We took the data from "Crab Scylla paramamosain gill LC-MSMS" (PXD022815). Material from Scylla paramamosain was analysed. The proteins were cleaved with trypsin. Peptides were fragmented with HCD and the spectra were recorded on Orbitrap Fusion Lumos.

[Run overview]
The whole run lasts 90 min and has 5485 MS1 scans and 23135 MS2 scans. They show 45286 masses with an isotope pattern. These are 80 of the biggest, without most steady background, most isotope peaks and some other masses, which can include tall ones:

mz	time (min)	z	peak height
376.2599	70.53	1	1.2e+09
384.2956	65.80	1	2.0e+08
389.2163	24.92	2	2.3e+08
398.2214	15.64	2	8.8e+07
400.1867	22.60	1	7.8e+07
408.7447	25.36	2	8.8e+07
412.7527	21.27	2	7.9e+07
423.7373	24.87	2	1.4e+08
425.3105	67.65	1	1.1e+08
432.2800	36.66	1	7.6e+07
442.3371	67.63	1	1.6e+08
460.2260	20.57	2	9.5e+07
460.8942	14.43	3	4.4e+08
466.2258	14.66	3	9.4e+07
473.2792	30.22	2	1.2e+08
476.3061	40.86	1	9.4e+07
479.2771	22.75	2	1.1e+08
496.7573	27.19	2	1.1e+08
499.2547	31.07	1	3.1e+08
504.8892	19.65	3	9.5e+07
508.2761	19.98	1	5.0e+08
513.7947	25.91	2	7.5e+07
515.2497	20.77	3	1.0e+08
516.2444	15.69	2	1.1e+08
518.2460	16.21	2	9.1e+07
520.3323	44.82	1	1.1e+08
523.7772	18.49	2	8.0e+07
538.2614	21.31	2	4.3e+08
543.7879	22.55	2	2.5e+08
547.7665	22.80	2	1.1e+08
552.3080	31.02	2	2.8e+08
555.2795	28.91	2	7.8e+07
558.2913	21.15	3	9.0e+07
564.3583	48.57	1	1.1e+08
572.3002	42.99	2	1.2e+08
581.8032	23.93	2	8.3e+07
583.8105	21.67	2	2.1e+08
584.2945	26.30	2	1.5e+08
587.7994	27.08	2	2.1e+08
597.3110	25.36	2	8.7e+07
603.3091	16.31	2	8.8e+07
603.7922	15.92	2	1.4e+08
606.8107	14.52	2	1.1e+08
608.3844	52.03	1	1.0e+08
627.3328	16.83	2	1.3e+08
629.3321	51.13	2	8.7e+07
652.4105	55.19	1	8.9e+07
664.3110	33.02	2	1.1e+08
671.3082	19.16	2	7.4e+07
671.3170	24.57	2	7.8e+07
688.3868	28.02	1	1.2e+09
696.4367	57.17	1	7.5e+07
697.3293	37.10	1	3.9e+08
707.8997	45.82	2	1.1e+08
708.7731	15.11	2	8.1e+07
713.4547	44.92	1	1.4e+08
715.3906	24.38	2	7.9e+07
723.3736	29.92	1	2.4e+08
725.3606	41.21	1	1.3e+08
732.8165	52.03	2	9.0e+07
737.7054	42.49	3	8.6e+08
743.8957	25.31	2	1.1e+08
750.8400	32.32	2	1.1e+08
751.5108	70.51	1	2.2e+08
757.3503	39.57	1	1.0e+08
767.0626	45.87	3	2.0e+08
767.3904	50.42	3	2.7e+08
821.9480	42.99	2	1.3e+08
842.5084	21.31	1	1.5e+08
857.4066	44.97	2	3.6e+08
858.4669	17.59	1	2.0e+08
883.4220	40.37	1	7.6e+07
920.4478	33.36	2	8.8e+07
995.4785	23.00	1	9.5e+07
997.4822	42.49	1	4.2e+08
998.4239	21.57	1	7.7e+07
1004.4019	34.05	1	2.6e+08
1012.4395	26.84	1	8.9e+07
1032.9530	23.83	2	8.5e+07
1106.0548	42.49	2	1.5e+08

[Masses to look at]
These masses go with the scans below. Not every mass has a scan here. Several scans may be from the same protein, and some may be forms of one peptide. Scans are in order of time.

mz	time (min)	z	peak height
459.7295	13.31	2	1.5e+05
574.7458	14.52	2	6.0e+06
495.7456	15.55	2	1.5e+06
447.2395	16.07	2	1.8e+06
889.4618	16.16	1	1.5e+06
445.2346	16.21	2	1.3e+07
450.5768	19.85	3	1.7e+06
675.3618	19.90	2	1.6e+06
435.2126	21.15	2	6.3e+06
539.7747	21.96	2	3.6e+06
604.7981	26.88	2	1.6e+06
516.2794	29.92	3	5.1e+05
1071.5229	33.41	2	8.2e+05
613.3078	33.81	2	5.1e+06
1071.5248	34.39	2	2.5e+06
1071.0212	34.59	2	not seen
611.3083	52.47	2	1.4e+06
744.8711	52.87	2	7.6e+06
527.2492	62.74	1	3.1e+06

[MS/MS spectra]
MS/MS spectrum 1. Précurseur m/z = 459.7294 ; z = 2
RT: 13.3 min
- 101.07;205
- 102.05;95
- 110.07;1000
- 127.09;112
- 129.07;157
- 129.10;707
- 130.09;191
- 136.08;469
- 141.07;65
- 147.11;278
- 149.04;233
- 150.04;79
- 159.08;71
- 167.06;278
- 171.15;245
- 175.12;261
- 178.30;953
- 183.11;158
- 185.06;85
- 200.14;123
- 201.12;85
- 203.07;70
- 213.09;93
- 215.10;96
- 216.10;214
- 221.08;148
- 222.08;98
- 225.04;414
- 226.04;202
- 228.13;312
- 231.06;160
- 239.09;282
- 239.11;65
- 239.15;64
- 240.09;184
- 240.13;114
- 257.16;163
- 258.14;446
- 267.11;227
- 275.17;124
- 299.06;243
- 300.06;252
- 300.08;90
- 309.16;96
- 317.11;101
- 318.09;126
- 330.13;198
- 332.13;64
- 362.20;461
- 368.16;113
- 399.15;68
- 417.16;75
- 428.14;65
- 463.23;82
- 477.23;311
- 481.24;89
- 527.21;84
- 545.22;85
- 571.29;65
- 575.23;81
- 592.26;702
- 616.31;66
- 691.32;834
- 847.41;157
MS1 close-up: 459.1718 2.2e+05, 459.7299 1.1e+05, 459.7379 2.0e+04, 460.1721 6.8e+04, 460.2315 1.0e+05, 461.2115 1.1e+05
Peptide call: AGVVDDSQK
Confidence in the match: firm, 99%
Runners-up: -
Peak labels:
  147.11 y1+
  275.17 y2+
  362.20 y3+
  477.23 y4+
  592.26 y5+
  691.32 y6+
  847.41 y8+
  129.07 b2+
  228.13 b3+
  129.10 y1-H2O+
  130.09 y1-NH3+
  257.16 y2-H2O+
  258.14 y2-NH3+
  575.23 y5-NH3+
  101.07 a2+
  200.14 a3+
  300.08 internal-DDS-H2O
  318.09 internal-DDS
  330.13 internal-VDD
  417.16 internal-VDDS

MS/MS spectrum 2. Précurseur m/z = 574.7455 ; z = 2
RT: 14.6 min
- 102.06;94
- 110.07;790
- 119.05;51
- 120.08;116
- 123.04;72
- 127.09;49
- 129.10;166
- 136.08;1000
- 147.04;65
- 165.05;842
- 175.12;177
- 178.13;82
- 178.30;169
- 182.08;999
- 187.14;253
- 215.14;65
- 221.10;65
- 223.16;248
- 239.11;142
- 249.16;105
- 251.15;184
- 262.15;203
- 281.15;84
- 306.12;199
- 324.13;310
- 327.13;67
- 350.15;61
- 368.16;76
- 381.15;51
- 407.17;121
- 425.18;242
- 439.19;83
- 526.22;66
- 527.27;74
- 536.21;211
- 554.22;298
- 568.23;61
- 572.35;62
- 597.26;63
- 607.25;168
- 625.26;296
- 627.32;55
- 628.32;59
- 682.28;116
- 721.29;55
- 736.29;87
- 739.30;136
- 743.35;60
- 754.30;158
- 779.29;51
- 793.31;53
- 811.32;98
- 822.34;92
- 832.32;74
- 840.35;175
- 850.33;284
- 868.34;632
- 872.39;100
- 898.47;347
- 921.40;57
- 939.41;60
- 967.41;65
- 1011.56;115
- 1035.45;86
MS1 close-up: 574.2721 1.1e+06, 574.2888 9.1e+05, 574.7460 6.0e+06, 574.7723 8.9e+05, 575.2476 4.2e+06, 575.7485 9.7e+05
Peptide call: GEHTEAEGGVY
Confidence in the match: firm, 98%
Runners-up: -
Peak labels:
  182.08 y1+
  281.15 y2+
  324.13 b3+
  425.18 b4+
  554.22 b5+
  625.26 b6+
  754.30 b7+
  811.32 b8+
  868.34 b9+
  967.41 b10+
  306.12 b3-H2O+
  407.17 b4-H2O+
  536.21 b5-H2O+
  607.25 b6-H2O+
  736.29 b7-H2O+
  793.31 b8-H2O+
  850.33 b9-H2O+
  526.22 a5+
  597.26 a6+
  840.35 a9+
  939.41 a10+
  221.10 internal-HT-H2O
  239.11 internal-HT
  350.15 internal-EHT-H2O
  368.16 internal-EHT
  439.19 internal-HTEA
  102.06 imm E
  110.07 imm H
  136.08 imm Y

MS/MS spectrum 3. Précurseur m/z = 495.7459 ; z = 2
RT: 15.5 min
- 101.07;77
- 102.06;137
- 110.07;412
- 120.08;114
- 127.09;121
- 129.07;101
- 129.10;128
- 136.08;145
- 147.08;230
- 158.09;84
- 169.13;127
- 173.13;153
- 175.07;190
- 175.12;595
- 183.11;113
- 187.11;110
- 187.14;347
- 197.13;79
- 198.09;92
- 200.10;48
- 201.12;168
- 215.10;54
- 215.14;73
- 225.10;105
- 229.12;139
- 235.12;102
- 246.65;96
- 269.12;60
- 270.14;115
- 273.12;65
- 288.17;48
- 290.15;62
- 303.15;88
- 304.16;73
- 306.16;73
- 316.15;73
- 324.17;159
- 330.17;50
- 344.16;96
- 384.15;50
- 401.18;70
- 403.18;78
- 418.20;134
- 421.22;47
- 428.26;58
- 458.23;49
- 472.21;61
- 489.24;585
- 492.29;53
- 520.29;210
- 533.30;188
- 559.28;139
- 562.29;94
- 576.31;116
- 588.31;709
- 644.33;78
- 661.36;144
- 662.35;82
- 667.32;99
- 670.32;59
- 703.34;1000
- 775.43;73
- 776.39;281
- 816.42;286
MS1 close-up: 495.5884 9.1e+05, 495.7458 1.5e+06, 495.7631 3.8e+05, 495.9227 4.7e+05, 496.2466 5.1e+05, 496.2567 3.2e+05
Peptide call: SSLDVAQDR
Confidence in the match: firm, 99%
Runners-up: -
Peak labels:
  175.12 y1+
  290.15 y2+
  418.20 y3+
  489.24 y4+
  588.31 y5+
  703.34 y6+
  816.42 y7+
  175.07 b2+
  403.18 b4+
  158.09 y1-NH3+
  273.12 y2-NH3+
  401.18 y3-NH3+
  472.21 y4-NH3+
  270.14 b3-H2O+
  147.08 a2+
  173.13 internal-SL-CO
  183.11 internal-SL-H2O
  187.11 internal-DV-CO
  200.10 internal-AQ
  201.12 internal-SL
  215.10 internal-DV
  229.12 internal-LD
  316.15 internal-SLD
  101.07 imm Q

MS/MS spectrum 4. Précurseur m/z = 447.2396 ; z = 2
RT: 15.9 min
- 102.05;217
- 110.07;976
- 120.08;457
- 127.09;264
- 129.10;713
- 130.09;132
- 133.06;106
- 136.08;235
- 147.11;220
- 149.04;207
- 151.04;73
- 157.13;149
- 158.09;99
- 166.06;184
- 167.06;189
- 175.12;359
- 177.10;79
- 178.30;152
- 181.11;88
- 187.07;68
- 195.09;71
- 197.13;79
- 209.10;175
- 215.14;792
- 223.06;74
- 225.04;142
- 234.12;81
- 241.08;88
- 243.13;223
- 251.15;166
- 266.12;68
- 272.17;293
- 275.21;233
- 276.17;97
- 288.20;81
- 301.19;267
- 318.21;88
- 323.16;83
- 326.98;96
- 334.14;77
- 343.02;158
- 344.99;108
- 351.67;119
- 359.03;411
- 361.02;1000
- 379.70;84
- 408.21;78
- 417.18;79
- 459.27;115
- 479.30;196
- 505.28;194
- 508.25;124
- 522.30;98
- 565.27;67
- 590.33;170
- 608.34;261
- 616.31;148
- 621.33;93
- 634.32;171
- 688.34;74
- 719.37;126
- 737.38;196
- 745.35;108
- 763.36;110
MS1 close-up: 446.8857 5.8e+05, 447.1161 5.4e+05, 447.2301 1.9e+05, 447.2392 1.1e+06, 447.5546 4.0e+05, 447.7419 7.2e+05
Peptide call: (carb)-LEEGFKK
Confidence in the match: tentative, 60%
Runners-up: -
Peak labels:
  147.11 y1+
  275.21 y2+
  479.30 y4+
  608.34 y5+
  737.38 y6+
  130.09 y1-NH3+
  590.33 y5-H2O+
  719.37 y6-H2O+
  129.10 a1+
  334.14 internal-EGF
  102.05 imm E
  120.08 imm F

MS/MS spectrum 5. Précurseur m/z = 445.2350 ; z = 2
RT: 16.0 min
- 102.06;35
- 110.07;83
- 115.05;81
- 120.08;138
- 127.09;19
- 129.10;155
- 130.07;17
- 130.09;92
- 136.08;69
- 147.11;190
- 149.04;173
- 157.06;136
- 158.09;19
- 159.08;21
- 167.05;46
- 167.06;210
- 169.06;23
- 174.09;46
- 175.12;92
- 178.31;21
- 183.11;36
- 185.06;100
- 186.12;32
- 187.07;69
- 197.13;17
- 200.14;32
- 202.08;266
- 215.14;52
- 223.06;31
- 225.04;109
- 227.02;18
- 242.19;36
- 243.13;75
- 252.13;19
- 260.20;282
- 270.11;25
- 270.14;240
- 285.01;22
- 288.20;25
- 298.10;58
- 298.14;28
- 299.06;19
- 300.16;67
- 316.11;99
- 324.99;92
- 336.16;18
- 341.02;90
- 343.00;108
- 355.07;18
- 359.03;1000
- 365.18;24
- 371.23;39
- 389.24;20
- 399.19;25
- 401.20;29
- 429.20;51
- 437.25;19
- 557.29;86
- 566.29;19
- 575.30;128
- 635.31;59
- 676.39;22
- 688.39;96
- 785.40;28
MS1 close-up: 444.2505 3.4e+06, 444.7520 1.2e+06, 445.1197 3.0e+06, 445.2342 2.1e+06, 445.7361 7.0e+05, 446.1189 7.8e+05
Peptide call: SNLEGELK
Confidence in the match: firm, 99%
Runners-up: -
Peak labels:
  147.11 y1+
  260.20 y2+
  389.24 y3+
  575.30 y5+
  688.39 y6+
  202.08 b2+
  129.10 y1-H2O+
  130.09 y1-NH3+
  242.19 y2-H2O+
  371.23 y3-H2O+
  557.29 y5-H2O+
  785.40 y7-NH3+
  185.06 b2-NH3+
  298.14 b3-NH3+
  174.09 a2+
  298.10 internal-EGE-H2O
  300.16 internal-LEG
  316.11 internal-EGE
  429.20 internal-LEGE
  102.06 imm E

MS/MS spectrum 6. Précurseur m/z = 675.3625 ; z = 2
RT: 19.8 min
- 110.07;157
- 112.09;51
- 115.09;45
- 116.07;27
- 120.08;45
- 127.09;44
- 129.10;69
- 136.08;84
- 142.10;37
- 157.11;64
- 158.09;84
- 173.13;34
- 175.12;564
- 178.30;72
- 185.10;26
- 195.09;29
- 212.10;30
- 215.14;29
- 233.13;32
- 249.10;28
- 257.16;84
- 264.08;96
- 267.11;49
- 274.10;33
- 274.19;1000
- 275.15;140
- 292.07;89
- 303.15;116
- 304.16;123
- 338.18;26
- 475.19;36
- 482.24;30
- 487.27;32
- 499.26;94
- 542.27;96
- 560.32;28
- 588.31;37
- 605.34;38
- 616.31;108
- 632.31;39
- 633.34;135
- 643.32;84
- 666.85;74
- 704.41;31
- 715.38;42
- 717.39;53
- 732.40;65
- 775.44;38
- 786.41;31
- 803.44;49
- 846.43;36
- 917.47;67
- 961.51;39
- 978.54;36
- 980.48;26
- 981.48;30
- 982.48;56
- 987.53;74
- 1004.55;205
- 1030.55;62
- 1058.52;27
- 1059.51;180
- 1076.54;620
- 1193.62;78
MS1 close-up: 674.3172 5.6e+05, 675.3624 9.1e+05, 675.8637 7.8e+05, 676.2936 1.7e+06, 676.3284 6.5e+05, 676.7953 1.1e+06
Peptide call: RYLAEVATGDVR
Confidence in the match: firm, 99%
Runners-up: -
Peak labels:
  175.12 y1+
  274.19 y2+
  717.39 y7+
  846.43 y8+
  917.47 y9+
  1030.55 y10+
  1193.62 y11+
  633.34 b5+
  732.40 b6+
  803.44 b7+
  961.51 b9+
  1076.54 b10+
  157.11 y1-H2O+
  158.09 y1-NH3+
  257.16 y2-NH3+
  303.15 b2-NH3+
  487.27 b4-NH3+
  616.31 b5-NH3+
  715.38 b6-NH3+
  786.41 b7-NH3+
  1058.52 b10-H2O+
  1059.51 b10-NH3+
  605.34 a5+
  704.41 a6+
  775.44 a7+
  666.85 p-NH3++
  274.10 internal-TGD
  112.09 imm R-NH3
  136.08 imm Y

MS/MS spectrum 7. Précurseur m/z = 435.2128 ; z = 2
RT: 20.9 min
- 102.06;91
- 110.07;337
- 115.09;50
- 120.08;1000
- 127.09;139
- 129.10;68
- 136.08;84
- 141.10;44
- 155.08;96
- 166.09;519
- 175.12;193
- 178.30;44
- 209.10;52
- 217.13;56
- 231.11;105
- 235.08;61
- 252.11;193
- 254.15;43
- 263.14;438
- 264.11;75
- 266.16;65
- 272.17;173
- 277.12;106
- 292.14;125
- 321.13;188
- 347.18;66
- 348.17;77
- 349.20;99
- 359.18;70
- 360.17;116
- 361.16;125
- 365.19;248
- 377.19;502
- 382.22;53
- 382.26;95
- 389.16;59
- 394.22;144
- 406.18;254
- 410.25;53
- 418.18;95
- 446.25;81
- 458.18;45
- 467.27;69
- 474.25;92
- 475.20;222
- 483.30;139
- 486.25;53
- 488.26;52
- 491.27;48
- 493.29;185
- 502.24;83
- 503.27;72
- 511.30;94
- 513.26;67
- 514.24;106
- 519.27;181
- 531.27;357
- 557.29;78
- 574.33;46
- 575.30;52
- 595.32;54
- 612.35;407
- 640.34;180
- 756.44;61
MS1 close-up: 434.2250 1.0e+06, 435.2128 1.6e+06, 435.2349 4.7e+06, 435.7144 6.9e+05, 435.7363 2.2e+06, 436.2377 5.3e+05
Peptide call: RM(ox)GLTEF
Confidence in the match: fair, 65%
Runners-up: -
Peak labels:
  166.09 y1+
  361.16 b3+
  474.25 b4+
  575.30 b5+
  277.12 y2-H2O+
  410.25 b4-CH4SO+
  511.30 b5-CH4SO+
  557.29 b5-H2O+
  640.34 b6-CH4SO+
  446.25 a4+
  102.06 imm E
  120.08 imm F

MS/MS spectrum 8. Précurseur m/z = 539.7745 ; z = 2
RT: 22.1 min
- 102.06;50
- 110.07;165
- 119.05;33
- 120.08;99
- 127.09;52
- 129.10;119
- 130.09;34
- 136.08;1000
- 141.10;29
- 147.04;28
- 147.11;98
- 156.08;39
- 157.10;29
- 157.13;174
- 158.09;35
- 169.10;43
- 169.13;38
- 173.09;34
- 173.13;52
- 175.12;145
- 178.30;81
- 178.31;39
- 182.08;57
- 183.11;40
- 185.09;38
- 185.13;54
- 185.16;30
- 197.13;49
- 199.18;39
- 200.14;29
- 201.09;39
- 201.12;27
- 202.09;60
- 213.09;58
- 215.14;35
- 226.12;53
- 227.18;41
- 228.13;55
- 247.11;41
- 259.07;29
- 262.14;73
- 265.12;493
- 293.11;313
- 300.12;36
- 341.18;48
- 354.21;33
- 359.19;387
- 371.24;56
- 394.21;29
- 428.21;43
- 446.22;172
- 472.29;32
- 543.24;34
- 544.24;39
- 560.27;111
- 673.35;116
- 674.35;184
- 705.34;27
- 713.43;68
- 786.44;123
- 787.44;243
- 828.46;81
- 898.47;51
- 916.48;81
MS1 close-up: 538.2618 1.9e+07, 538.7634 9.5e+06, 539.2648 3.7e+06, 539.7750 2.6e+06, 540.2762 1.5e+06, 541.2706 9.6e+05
Peptide call: YEILNSPDK
Confidence in the match: firm, 99%
Runners-up: -
Peak labels:
  147.11 y1+
  262.14 y2+
  359.19 y3+
  446.22 y4+
  560.27 y5+
  673.35 y6+
  786.44 y7+
  293.11 b2+
  129.10 y1-H2O+
  130.09 y1-NH3+
  341.18 y3-H2O+
  428.21 y4-H2O+
  543.24 y5-NH3+
  265.12 a2+
  157.10 internal-SP-CO
  185.09 internal-SP
  199.18 internal-IL-CO
  200.14 internal-LN-CO
  213.09 internal-PD
  227.18 internal-IL
  228.13 internal-LN
  300.12 internal-SPD
  102.06 imm E
  136.08 imm Y

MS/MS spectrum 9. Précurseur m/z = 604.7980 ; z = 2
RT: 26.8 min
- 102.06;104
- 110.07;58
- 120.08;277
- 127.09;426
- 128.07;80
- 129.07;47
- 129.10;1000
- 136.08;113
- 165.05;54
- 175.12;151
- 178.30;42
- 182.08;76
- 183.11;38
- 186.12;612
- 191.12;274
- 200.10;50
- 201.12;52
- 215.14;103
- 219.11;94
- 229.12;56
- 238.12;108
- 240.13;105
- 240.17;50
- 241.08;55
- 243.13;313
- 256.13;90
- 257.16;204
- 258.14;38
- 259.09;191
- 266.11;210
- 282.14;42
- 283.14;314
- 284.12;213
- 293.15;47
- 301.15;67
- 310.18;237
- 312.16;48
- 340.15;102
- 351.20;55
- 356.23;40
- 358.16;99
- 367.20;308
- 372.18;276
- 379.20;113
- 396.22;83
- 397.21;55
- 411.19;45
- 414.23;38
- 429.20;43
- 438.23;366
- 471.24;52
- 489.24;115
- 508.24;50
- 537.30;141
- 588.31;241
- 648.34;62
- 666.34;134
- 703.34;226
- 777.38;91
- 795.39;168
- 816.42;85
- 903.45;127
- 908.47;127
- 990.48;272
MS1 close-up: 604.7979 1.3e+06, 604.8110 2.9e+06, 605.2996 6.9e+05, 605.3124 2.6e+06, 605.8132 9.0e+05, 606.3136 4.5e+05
Against scan 3, this peptide measures about 218.10 Da heavier. Shared peaks include scan 3's y1+, y4+, y5+, y6+ and y7+.
Peptide call: AFSSLDVAQDR
Confidence in the match: firm, 99%
Runners-up: -
Peak labels:
  175.12 y1+
  489.24 y4+
  588.31 y5+
  703.34 y6+
  816.42 y7+
  903.45 y8+
  990.48 y9+
  219.11 b2+
  191.12 a2+
  120.08 imm F

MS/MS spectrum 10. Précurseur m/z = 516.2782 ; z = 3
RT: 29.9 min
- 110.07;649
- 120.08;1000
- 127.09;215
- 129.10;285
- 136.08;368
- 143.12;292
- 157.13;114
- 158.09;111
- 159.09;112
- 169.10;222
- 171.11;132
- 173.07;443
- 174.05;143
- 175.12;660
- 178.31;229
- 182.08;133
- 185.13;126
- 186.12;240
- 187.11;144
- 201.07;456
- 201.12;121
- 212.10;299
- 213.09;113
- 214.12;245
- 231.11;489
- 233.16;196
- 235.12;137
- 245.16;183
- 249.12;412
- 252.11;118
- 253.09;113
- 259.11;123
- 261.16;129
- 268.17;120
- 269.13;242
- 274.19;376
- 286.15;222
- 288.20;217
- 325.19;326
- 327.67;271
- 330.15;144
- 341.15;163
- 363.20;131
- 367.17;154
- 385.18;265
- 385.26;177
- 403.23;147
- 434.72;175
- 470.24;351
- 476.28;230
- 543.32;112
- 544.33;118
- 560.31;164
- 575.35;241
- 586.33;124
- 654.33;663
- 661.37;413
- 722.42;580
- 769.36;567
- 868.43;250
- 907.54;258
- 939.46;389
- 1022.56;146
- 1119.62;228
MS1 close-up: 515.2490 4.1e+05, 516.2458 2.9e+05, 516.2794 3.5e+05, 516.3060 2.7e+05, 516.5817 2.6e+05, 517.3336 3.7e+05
Peptide call: VNVDPDGKFVISTR
Confidence in the match: firm, 99%
Runners-up: -
Peak labels:
  175.12 y1+
  363.20 y3+
  476.28 y4+
  575.35 y5+
  722.42 y6+
  907.54 y8+
  1022.56 y9+
  1119.62 y10+
  560.31 y10++
  214.12 b2+
  158.09 y1-NH3+
  186.12 a2+
  120.08 imm F

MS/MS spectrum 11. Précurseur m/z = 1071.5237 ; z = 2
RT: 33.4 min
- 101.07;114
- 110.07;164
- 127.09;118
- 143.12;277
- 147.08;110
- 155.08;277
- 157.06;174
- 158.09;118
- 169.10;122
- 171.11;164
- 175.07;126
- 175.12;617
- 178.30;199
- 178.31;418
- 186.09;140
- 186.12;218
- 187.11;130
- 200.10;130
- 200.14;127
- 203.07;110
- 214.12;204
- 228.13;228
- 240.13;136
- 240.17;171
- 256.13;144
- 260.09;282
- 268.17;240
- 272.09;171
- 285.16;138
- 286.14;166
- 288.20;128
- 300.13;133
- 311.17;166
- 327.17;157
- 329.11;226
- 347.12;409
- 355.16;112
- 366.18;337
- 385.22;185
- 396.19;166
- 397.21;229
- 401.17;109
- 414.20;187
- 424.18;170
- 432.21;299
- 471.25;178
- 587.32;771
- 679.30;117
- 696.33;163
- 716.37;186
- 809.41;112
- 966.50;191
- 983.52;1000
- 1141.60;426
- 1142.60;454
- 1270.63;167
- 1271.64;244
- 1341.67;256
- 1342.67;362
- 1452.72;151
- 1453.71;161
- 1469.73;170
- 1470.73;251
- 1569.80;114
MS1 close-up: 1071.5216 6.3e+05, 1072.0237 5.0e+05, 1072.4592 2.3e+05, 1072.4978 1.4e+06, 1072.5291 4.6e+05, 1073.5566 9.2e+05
Peptide call: SSN(deam)GINVQAEGTPGIEGQNIR
Confidence in the match: firm, 98%
Runners-up: -
Peak labels:
  175.12 y1+
  288.20 y2+
  587.32 y5+
  716.37 y6+
  983.52 y9+
  1141.60 y11+
  1270.63 y12+
  1341.67 y13+
  1469.73 y14+
  175.07 b2+
  347.12 b4+
  158.09 y1-NH3+
  385.22 y3-NH3+
  966.50 y9-NH3+
  1452.72 y14-NH3+
  157.06 b2-H2O+
  272.09 b3-H2O+
  329.11 b4-H2O+
  147.08 a2+
  256.13 internal-GTP
  260.09 internal-SN(deam)G
  268.17 internal-PGI
  285.16 internal-GIN
  286.14 internal-N(deam)GI
  300.13 internal-GQN
  397.21 internal-PGIE
  101.07 imm Q
  1142.60 y11+ M+1
  1271.64 y12+ M+1
  1342.67 y13+ M+1
  1453.71 y14-NH3+ M+1
  1470.73 y14+ M+1

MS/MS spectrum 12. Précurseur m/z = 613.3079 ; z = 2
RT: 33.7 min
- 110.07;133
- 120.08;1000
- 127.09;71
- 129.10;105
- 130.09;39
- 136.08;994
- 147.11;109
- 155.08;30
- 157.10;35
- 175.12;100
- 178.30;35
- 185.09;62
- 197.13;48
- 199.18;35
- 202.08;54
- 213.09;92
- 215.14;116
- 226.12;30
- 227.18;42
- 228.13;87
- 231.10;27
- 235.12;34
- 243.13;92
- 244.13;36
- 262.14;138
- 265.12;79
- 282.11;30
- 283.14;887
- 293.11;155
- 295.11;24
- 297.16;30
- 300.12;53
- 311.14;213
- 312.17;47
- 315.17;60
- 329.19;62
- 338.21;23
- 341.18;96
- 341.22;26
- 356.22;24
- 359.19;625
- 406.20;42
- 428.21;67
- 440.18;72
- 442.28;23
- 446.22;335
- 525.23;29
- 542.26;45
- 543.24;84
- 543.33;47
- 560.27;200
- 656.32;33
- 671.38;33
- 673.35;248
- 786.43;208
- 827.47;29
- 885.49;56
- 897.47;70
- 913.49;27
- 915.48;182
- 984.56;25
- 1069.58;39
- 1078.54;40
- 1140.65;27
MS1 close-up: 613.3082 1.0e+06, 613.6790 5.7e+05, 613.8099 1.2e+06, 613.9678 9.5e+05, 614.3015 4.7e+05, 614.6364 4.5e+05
Relative to scan 8, the neutral mass is about 147.07 Da heavier. Shared peaks include that scan's y1+, y2+, y3+, y4+, y5+, y6+ and y7+. Shifted by that mass: that scan's b2+ to 440.18 (b3+ here).
Peptide call: FYEILNSPDK
Confidence in the match: firm, 99%
Runners-up: -
Peak labels:
  147.11 y1+
  262.14 y2+
  359.19 y3+
  446.22 y4+
  560.27 y5+
  673.35 y6+
  786.43 y7+
  915.48 y8+
  1078.54 y9+
  311.14 b2+
  440.18 b3+
  129.10 y1-H2O+
  130.09 y1-NH3+
  244.13 y2-H2O+
  341.18 y3-H2O+
  428.21 y4-H2O+
  542.26 y5-H2O+
  543.24 y5-NH3+
  656.32 y6-NH3+
  897.47 y8-H2O+
  283.14 a2+
  157.10 internal-SP-CO
  185.09 internal-SP
  199.18 internal-IL-CO
  202.08 internal-NS
  213.09 internal-PD
  215.14 internal-EI-CO
  227.18 internal-IL
  228.13 internal-LN
  243.13 internal-EI
  265.12 internal-YE-CO
  282.11 internal-SPD-H2O
  293.11 internal-YE
  297.16 internal-LNS-H2O
  300.12 internal-SPD
  315.17 internal-LNS
  338.21 internal-EIL-H2O
  341.22 internal-ILN
  356.22 internal-EIL
  406.20 internal-YEI
  120.08 imm F
  136.08 imm Y

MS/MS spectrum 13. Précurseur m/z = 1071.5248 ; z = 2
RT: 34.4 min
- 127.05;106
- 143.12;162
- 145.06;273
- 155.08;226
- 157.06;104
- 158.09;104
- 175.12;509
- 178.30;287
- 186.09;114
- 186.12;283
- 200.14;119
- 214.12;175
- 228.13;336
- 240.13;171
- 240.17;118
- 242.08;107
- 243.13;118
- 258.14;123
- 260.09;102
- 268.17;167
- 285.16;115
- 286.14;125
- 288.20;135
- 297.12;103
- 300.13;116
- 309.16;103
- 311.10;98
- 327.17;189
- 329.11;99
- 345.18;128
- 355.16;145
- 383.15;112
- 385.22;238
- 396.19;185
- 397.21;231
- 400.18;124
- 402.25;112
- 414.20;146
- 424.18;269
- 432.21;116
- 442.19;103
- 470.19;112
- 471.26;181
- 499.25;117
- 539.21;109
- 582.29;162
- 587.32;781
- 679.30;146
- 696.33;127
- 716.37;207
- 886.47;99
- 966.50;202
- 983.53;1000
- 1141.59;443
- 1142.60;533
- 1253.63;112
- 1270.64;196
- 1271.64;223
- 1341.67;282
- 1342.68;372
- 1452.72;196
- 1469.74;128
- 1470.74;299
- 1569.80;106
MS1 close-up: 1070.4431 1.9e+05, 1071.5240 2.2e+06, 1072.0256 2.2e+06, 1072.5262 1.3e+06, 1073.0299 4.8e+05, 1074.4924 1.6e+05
Same precursor as scan 11. Shared peaks include that scan's y2+, y5+, y6+, y9+, y11+, y12+, y13+ and y14+.
Peptide call: SSN(deam)GINVQAEGTPGIEGQNIR
Confidence in the match: good, 90%
Runners-up: SSNGIN(deam)VQAEGTPGIEGQNIR (speculative, 10%)
Peak labels (top candidate):
  175.12 y1+
  288.20 y2+
  402.25 y3+
  587.32 y5+
  716.37 y6+
  886.47 y8+
  983.53 y9+
  1141.59 y11+
  1270.64 y12+
  1341.67 y13+
  1469.74 y14+
  158.09 y1-NH3+
  385.22 y3-NH3+
  966.50 y9-NH3+
  1452.72 y14-NH3+
  157.06 b2-H2O+
  329.11 b4-H2O+
  442.19 b5-H2O+
  242.08 internal-SN(deam)G-H2O
  260.09 internal-SN(deam)G
  268.17 internal-PGI
  285.16 internal-GIN
  286.14 internal-N(deam)GI
  300.13 internal-GQN
  397.21 internal-PGIE
  400.18 internal-N(deam)GIN
  582.29 internal-PGIEGQ
  1142.60 y11+ M+1
  1271.64 y12+ M+1
  1342.68 y13+ M+1

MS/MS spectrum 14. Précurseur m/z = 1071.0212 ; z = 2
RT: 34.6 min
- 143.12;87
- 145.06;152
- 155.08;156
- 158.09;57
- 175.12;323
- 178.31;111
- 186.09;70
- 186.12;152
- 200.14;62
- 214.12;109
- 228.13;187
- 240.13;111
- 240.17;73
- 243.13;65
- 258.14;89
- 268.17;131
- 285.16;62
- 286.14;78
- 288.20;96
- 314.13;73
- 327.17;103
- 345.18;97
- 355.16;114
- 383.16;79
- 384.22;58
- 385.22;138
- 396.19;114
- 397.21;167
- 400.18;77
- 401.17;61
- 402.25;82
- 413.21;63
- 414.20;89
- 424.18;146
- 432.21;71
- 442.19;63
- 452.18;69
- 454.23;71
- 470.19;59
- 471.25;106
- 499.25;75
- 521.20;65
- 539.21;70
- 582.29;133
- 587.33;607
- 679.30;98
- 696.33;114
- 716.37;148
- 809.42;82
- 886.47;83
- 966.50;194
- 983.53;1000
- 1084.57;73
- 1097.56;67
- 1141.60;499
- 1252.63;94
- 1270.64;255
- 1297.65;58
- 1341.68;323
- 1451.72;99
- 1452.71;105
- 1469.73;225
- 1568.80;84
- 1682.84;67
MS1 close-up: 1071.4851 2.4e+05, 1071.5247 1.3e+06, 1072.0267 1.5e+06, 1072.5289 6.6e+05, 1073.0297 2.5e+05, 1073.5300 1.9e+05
Compared with scan 11, the neutral mass is about 1.01 Da lighter. Shared peaks include scan 11's y2+, y5+, y6+, y9+, y11+, y12+, y13+ and y14+.
Peptide call: SSNGINVQAEGTPGIEGQNIR
Confidence in the match: good, 90%
Runners-up: -
Peak labels:
  175.12 y1+
  288.20 y2+
  402.25 y3+
  587.33 y5+
  716.37 y6+
  886.47 y8+
  983.53 y9+
  1084.57 y10+
  1141.60 y11+
  1270.64 y12+
  1341.68 y13+
  1469.73 y14+
  1568.80 y15+
  1682.84 y16+
  158.09 y1-NH3+
  385.22 y3-NH3+
  966.50 y9-NH3+
  1252.63 y12-H2O+
  1451.72 y14-H2O+
  1452.71 y14-NH3+
  442.19 b5-NH3+
  155.08 internal-PG
  186.09 internal-GQ
  186.12 internal-NV-CO
  200.14 internal-IN-CO
  214.12 internal-NV
  228.13 internal-IN
  243.13 internal-IE
  268.17 internal-PGI
  285.16 internal-NGI
  384.22 internal-GINV
  397.21 internal-PGIE
  413.21 internal-NVQA
  454.23 internal-PGIEG
  582.29 internal-PGIEGQ

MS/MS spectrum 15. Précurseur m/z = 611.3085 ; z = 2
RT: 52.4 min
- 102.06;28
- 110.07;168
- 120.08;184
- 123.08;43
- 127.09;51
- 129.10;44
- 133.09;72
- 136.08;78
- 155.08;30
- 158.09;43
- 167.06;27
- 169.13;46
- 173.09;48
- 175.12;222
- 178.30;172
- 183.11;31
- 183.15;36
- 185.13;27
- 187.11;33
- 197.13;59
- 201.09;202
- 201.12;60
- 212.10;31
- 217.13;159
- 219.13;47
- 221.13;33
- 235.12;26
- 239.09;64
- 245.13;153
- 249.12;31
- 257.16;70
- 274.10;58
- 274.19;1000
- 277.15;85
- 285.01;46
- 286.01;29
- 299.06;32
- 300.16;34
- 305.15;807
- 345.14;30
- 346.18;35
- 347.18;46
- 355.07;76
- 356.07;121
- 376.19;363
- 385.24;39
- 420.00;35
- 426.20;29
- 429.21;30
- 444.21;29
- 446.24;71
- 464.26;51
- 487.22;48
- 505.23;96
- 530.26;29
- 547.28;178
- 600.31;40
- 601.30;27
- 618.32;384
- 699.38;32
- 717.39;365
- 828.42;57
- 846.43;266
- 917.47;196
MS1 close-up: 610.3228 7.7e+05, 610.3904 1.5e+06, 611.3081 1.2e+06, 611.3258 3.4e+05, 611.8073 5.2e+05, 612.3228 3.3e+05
Compared with scan 6, this peptide measures about 128.11 Da lighter. Recurring here: that scan's y1+, y2+, y7+, y8+ and y9+. Shifted by that mass: that scan's b5+ to 505.23 (b4+ here).
Peptide call: (fo)-YLAEVATGDVR
Confidence in the match: good, 90%
Runners-up: -
Peak labels:
  175.12 y1+
  274.19 y2+
  446.24 y4+
  547.28 y5+
  618.32 y6+
  717.39 y7+
  846.43 y8+
  917.47 y9+
  305.15 b2+
  376.19 b3+
  505.23 b4+
  158.09 y1-NH3+
  257.16 y2-NH3+
  429.21 y4-NH3+
  530.26 y5-NH3+
  600.31 y6-H2O+
  601.30 y6-NH3+
  699.38 y7-H2O+
  828.42 y8-H2O+
  487.22 b4-H2O+
  277.15 a2+
  155.08 internal-AT-H2O
  173.09 internal-AT
  185.13 internal-LA
  201.09 internal-AE
  274.10 internal-TGD
  300.16 internal-AEV
  345.14 internal-ATGD
  102.06 imm E
  136.08 imm Y

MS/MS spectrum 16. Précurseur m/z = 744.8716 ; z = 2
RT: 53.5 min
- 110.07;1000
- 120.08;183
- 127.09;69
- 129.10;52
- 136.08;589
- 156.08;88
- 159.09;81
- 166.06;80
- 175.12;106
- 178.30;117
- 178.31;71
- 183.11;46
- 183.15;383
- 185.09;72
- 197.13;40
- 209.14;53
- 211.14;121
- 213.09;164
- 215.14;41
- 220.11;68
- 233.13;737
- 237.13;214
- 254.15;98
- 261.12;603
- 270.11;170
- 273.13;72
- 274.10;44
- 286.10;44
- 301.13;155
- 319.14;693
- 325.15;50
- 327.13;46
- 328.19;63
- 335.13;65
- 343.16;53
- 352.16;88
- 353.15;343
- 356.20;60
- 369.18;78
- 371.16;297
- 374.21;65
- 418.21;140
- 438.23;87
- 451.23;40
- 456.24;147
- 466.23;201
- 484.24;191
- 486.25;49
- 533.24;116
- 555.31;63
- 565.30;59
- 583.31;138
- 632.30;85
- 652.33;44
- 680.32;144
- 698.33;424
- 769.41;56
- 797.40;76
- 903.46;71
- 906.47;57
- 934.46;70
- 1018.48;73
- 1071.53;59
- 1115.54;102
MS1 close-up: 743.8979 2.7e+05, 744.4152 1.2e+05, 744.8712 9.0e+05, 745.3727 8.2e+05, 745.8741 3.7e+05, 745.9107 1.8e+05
Peptide call: YPLPDGTIVDVHY
Confidence in the match: firm, 99%
Runners-up: -
Peak labels:
  319.14 y2+
  418.21 y3+
  533.24 y4+
  632.30 y5+
  903.46 y8+
  1018.48 y9+
  1115.54 y10+
  261.12 b2+
  374.21 b3+
  1071.53 b10+
  301.13 y2-H2O+
  356.20 b3-H2O+
  233.13 a2+
  183.15 internal-PL-CO
  185.09 internal-PD-CO
  197.13 internal-TI-H2O
  209.14 internal-VH-CO
  211.14 internal-PL
  213.09 internal-PD
  215.14 internal-TI
  237.13 internal-VH
  270.11 internal-PDG
  274.10 internal-DGT
  328.19 internal-IVD
  352.16 internal-DVH
  371.16 internal-PDGT
  451.23 internal-VDVH
  484.24 internal-PDGTI
  583.31 internal-PDGTIV
  110.07 imm H
  136.08 imm Y

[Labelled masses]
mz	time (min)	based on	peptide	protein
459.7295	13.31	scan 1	AGVVDDSQK	14-3-3 protein zeta (H9C3G6)
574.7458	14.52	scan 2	GEHTEAEGGVY	Arginine kinase Scy p 2.0101 (H6VGI3)
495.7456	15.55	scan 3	SSLDVAQDR	SMB domain-containing protein (A0AAW0V3Y8)
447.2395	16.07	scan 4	(carb)-LEEGFKK (uncertain)	Arginine kinase Scy p 2.0101 (H6VGI3), if the peptide is right
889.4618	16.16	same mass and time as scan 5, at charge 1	SNLEGELK	Arginine kinase Scy p 2.0101 (H6VGI3)
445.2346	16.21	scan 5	SNLEGELK	Arginine kinase Scy p 2.0101 (H6VGI3)
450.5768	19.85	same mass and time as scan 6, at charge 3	RYLAEVATGDVR	14-3-3 protein zeta (H9C3G6)
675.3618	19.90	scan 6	RYLAEVATGDVR	14-3-3 protein zeta (H9C3G6)
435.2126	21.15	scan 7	RM(ox)GLTEF (uncertain)	Arginine kinase Scy p 2.0101 (H6VGI3), if the peptide is right
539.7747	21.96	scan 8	YEILNSPDK	14-3-3 protein zeta (H9C3G6)
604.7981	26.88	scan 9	AFSSLDVAQDR	SMB domain-containing protein (A0AAW0V3Y8)
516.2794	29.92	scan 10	VNVDPDGKFVISTR	Arginine kinase Scy p 2.0101 (H6VGI3)
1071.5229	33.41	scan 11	SSN(deam)GINVQAEGTPGIEGQNIR	Uncharacterized protein (A0AAW0SRN3)
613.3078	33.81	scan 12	FYEILNSPDK	14-3-3 protein zeta (H9C3G6)
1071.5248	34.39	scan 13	SSN(deam)GINVQAEGTPGIEGQNIR (site uncertain)	Uncharacterized protein (A0AAW0SRN3)
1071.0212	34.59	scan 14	SSNGINVQAEGTPGIEGQNIR	Uncharacterized protein (A0AAW0SRN3)
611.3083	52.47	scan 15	(fo)-YLAEVATGDVR	14-3-3 protein zeta (H9C3G6)
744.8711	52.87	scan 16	YPLPDGTIVDVHY	Uncharacterized protein (A0AAW0SRN3)
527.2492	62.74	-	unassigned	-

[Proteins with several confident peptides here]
- Scans 1, 6, 8, 12 and 15: 5 peptides of 14-3-3 protein zeta (H9C3G6). These scans cover residues 128-148 and 179-188 of its 248 residues.
- Scans 2, 5 and 10: 3 peptides of Arginine kinase Scy p 2.0101 (H6VGI3). These scans cover residues 111-124, 157-164 and 313-323 of its 357 residues. Scans 4 and 7 may belong here too.
- Scans 3 and 9: 2 peptides of SMB domain-containing protein (O3P69_007356, A0AAW0V3Y8). These scans cover residues 316-326 of its 525 residues.
- Scans 11, 13, 14 and 16: 2 peptides of Uncharacterized protein (O3P69_013893, A0AAW0SRN3). These scans cover residues 64-84 and 89-101 of its 241 residues.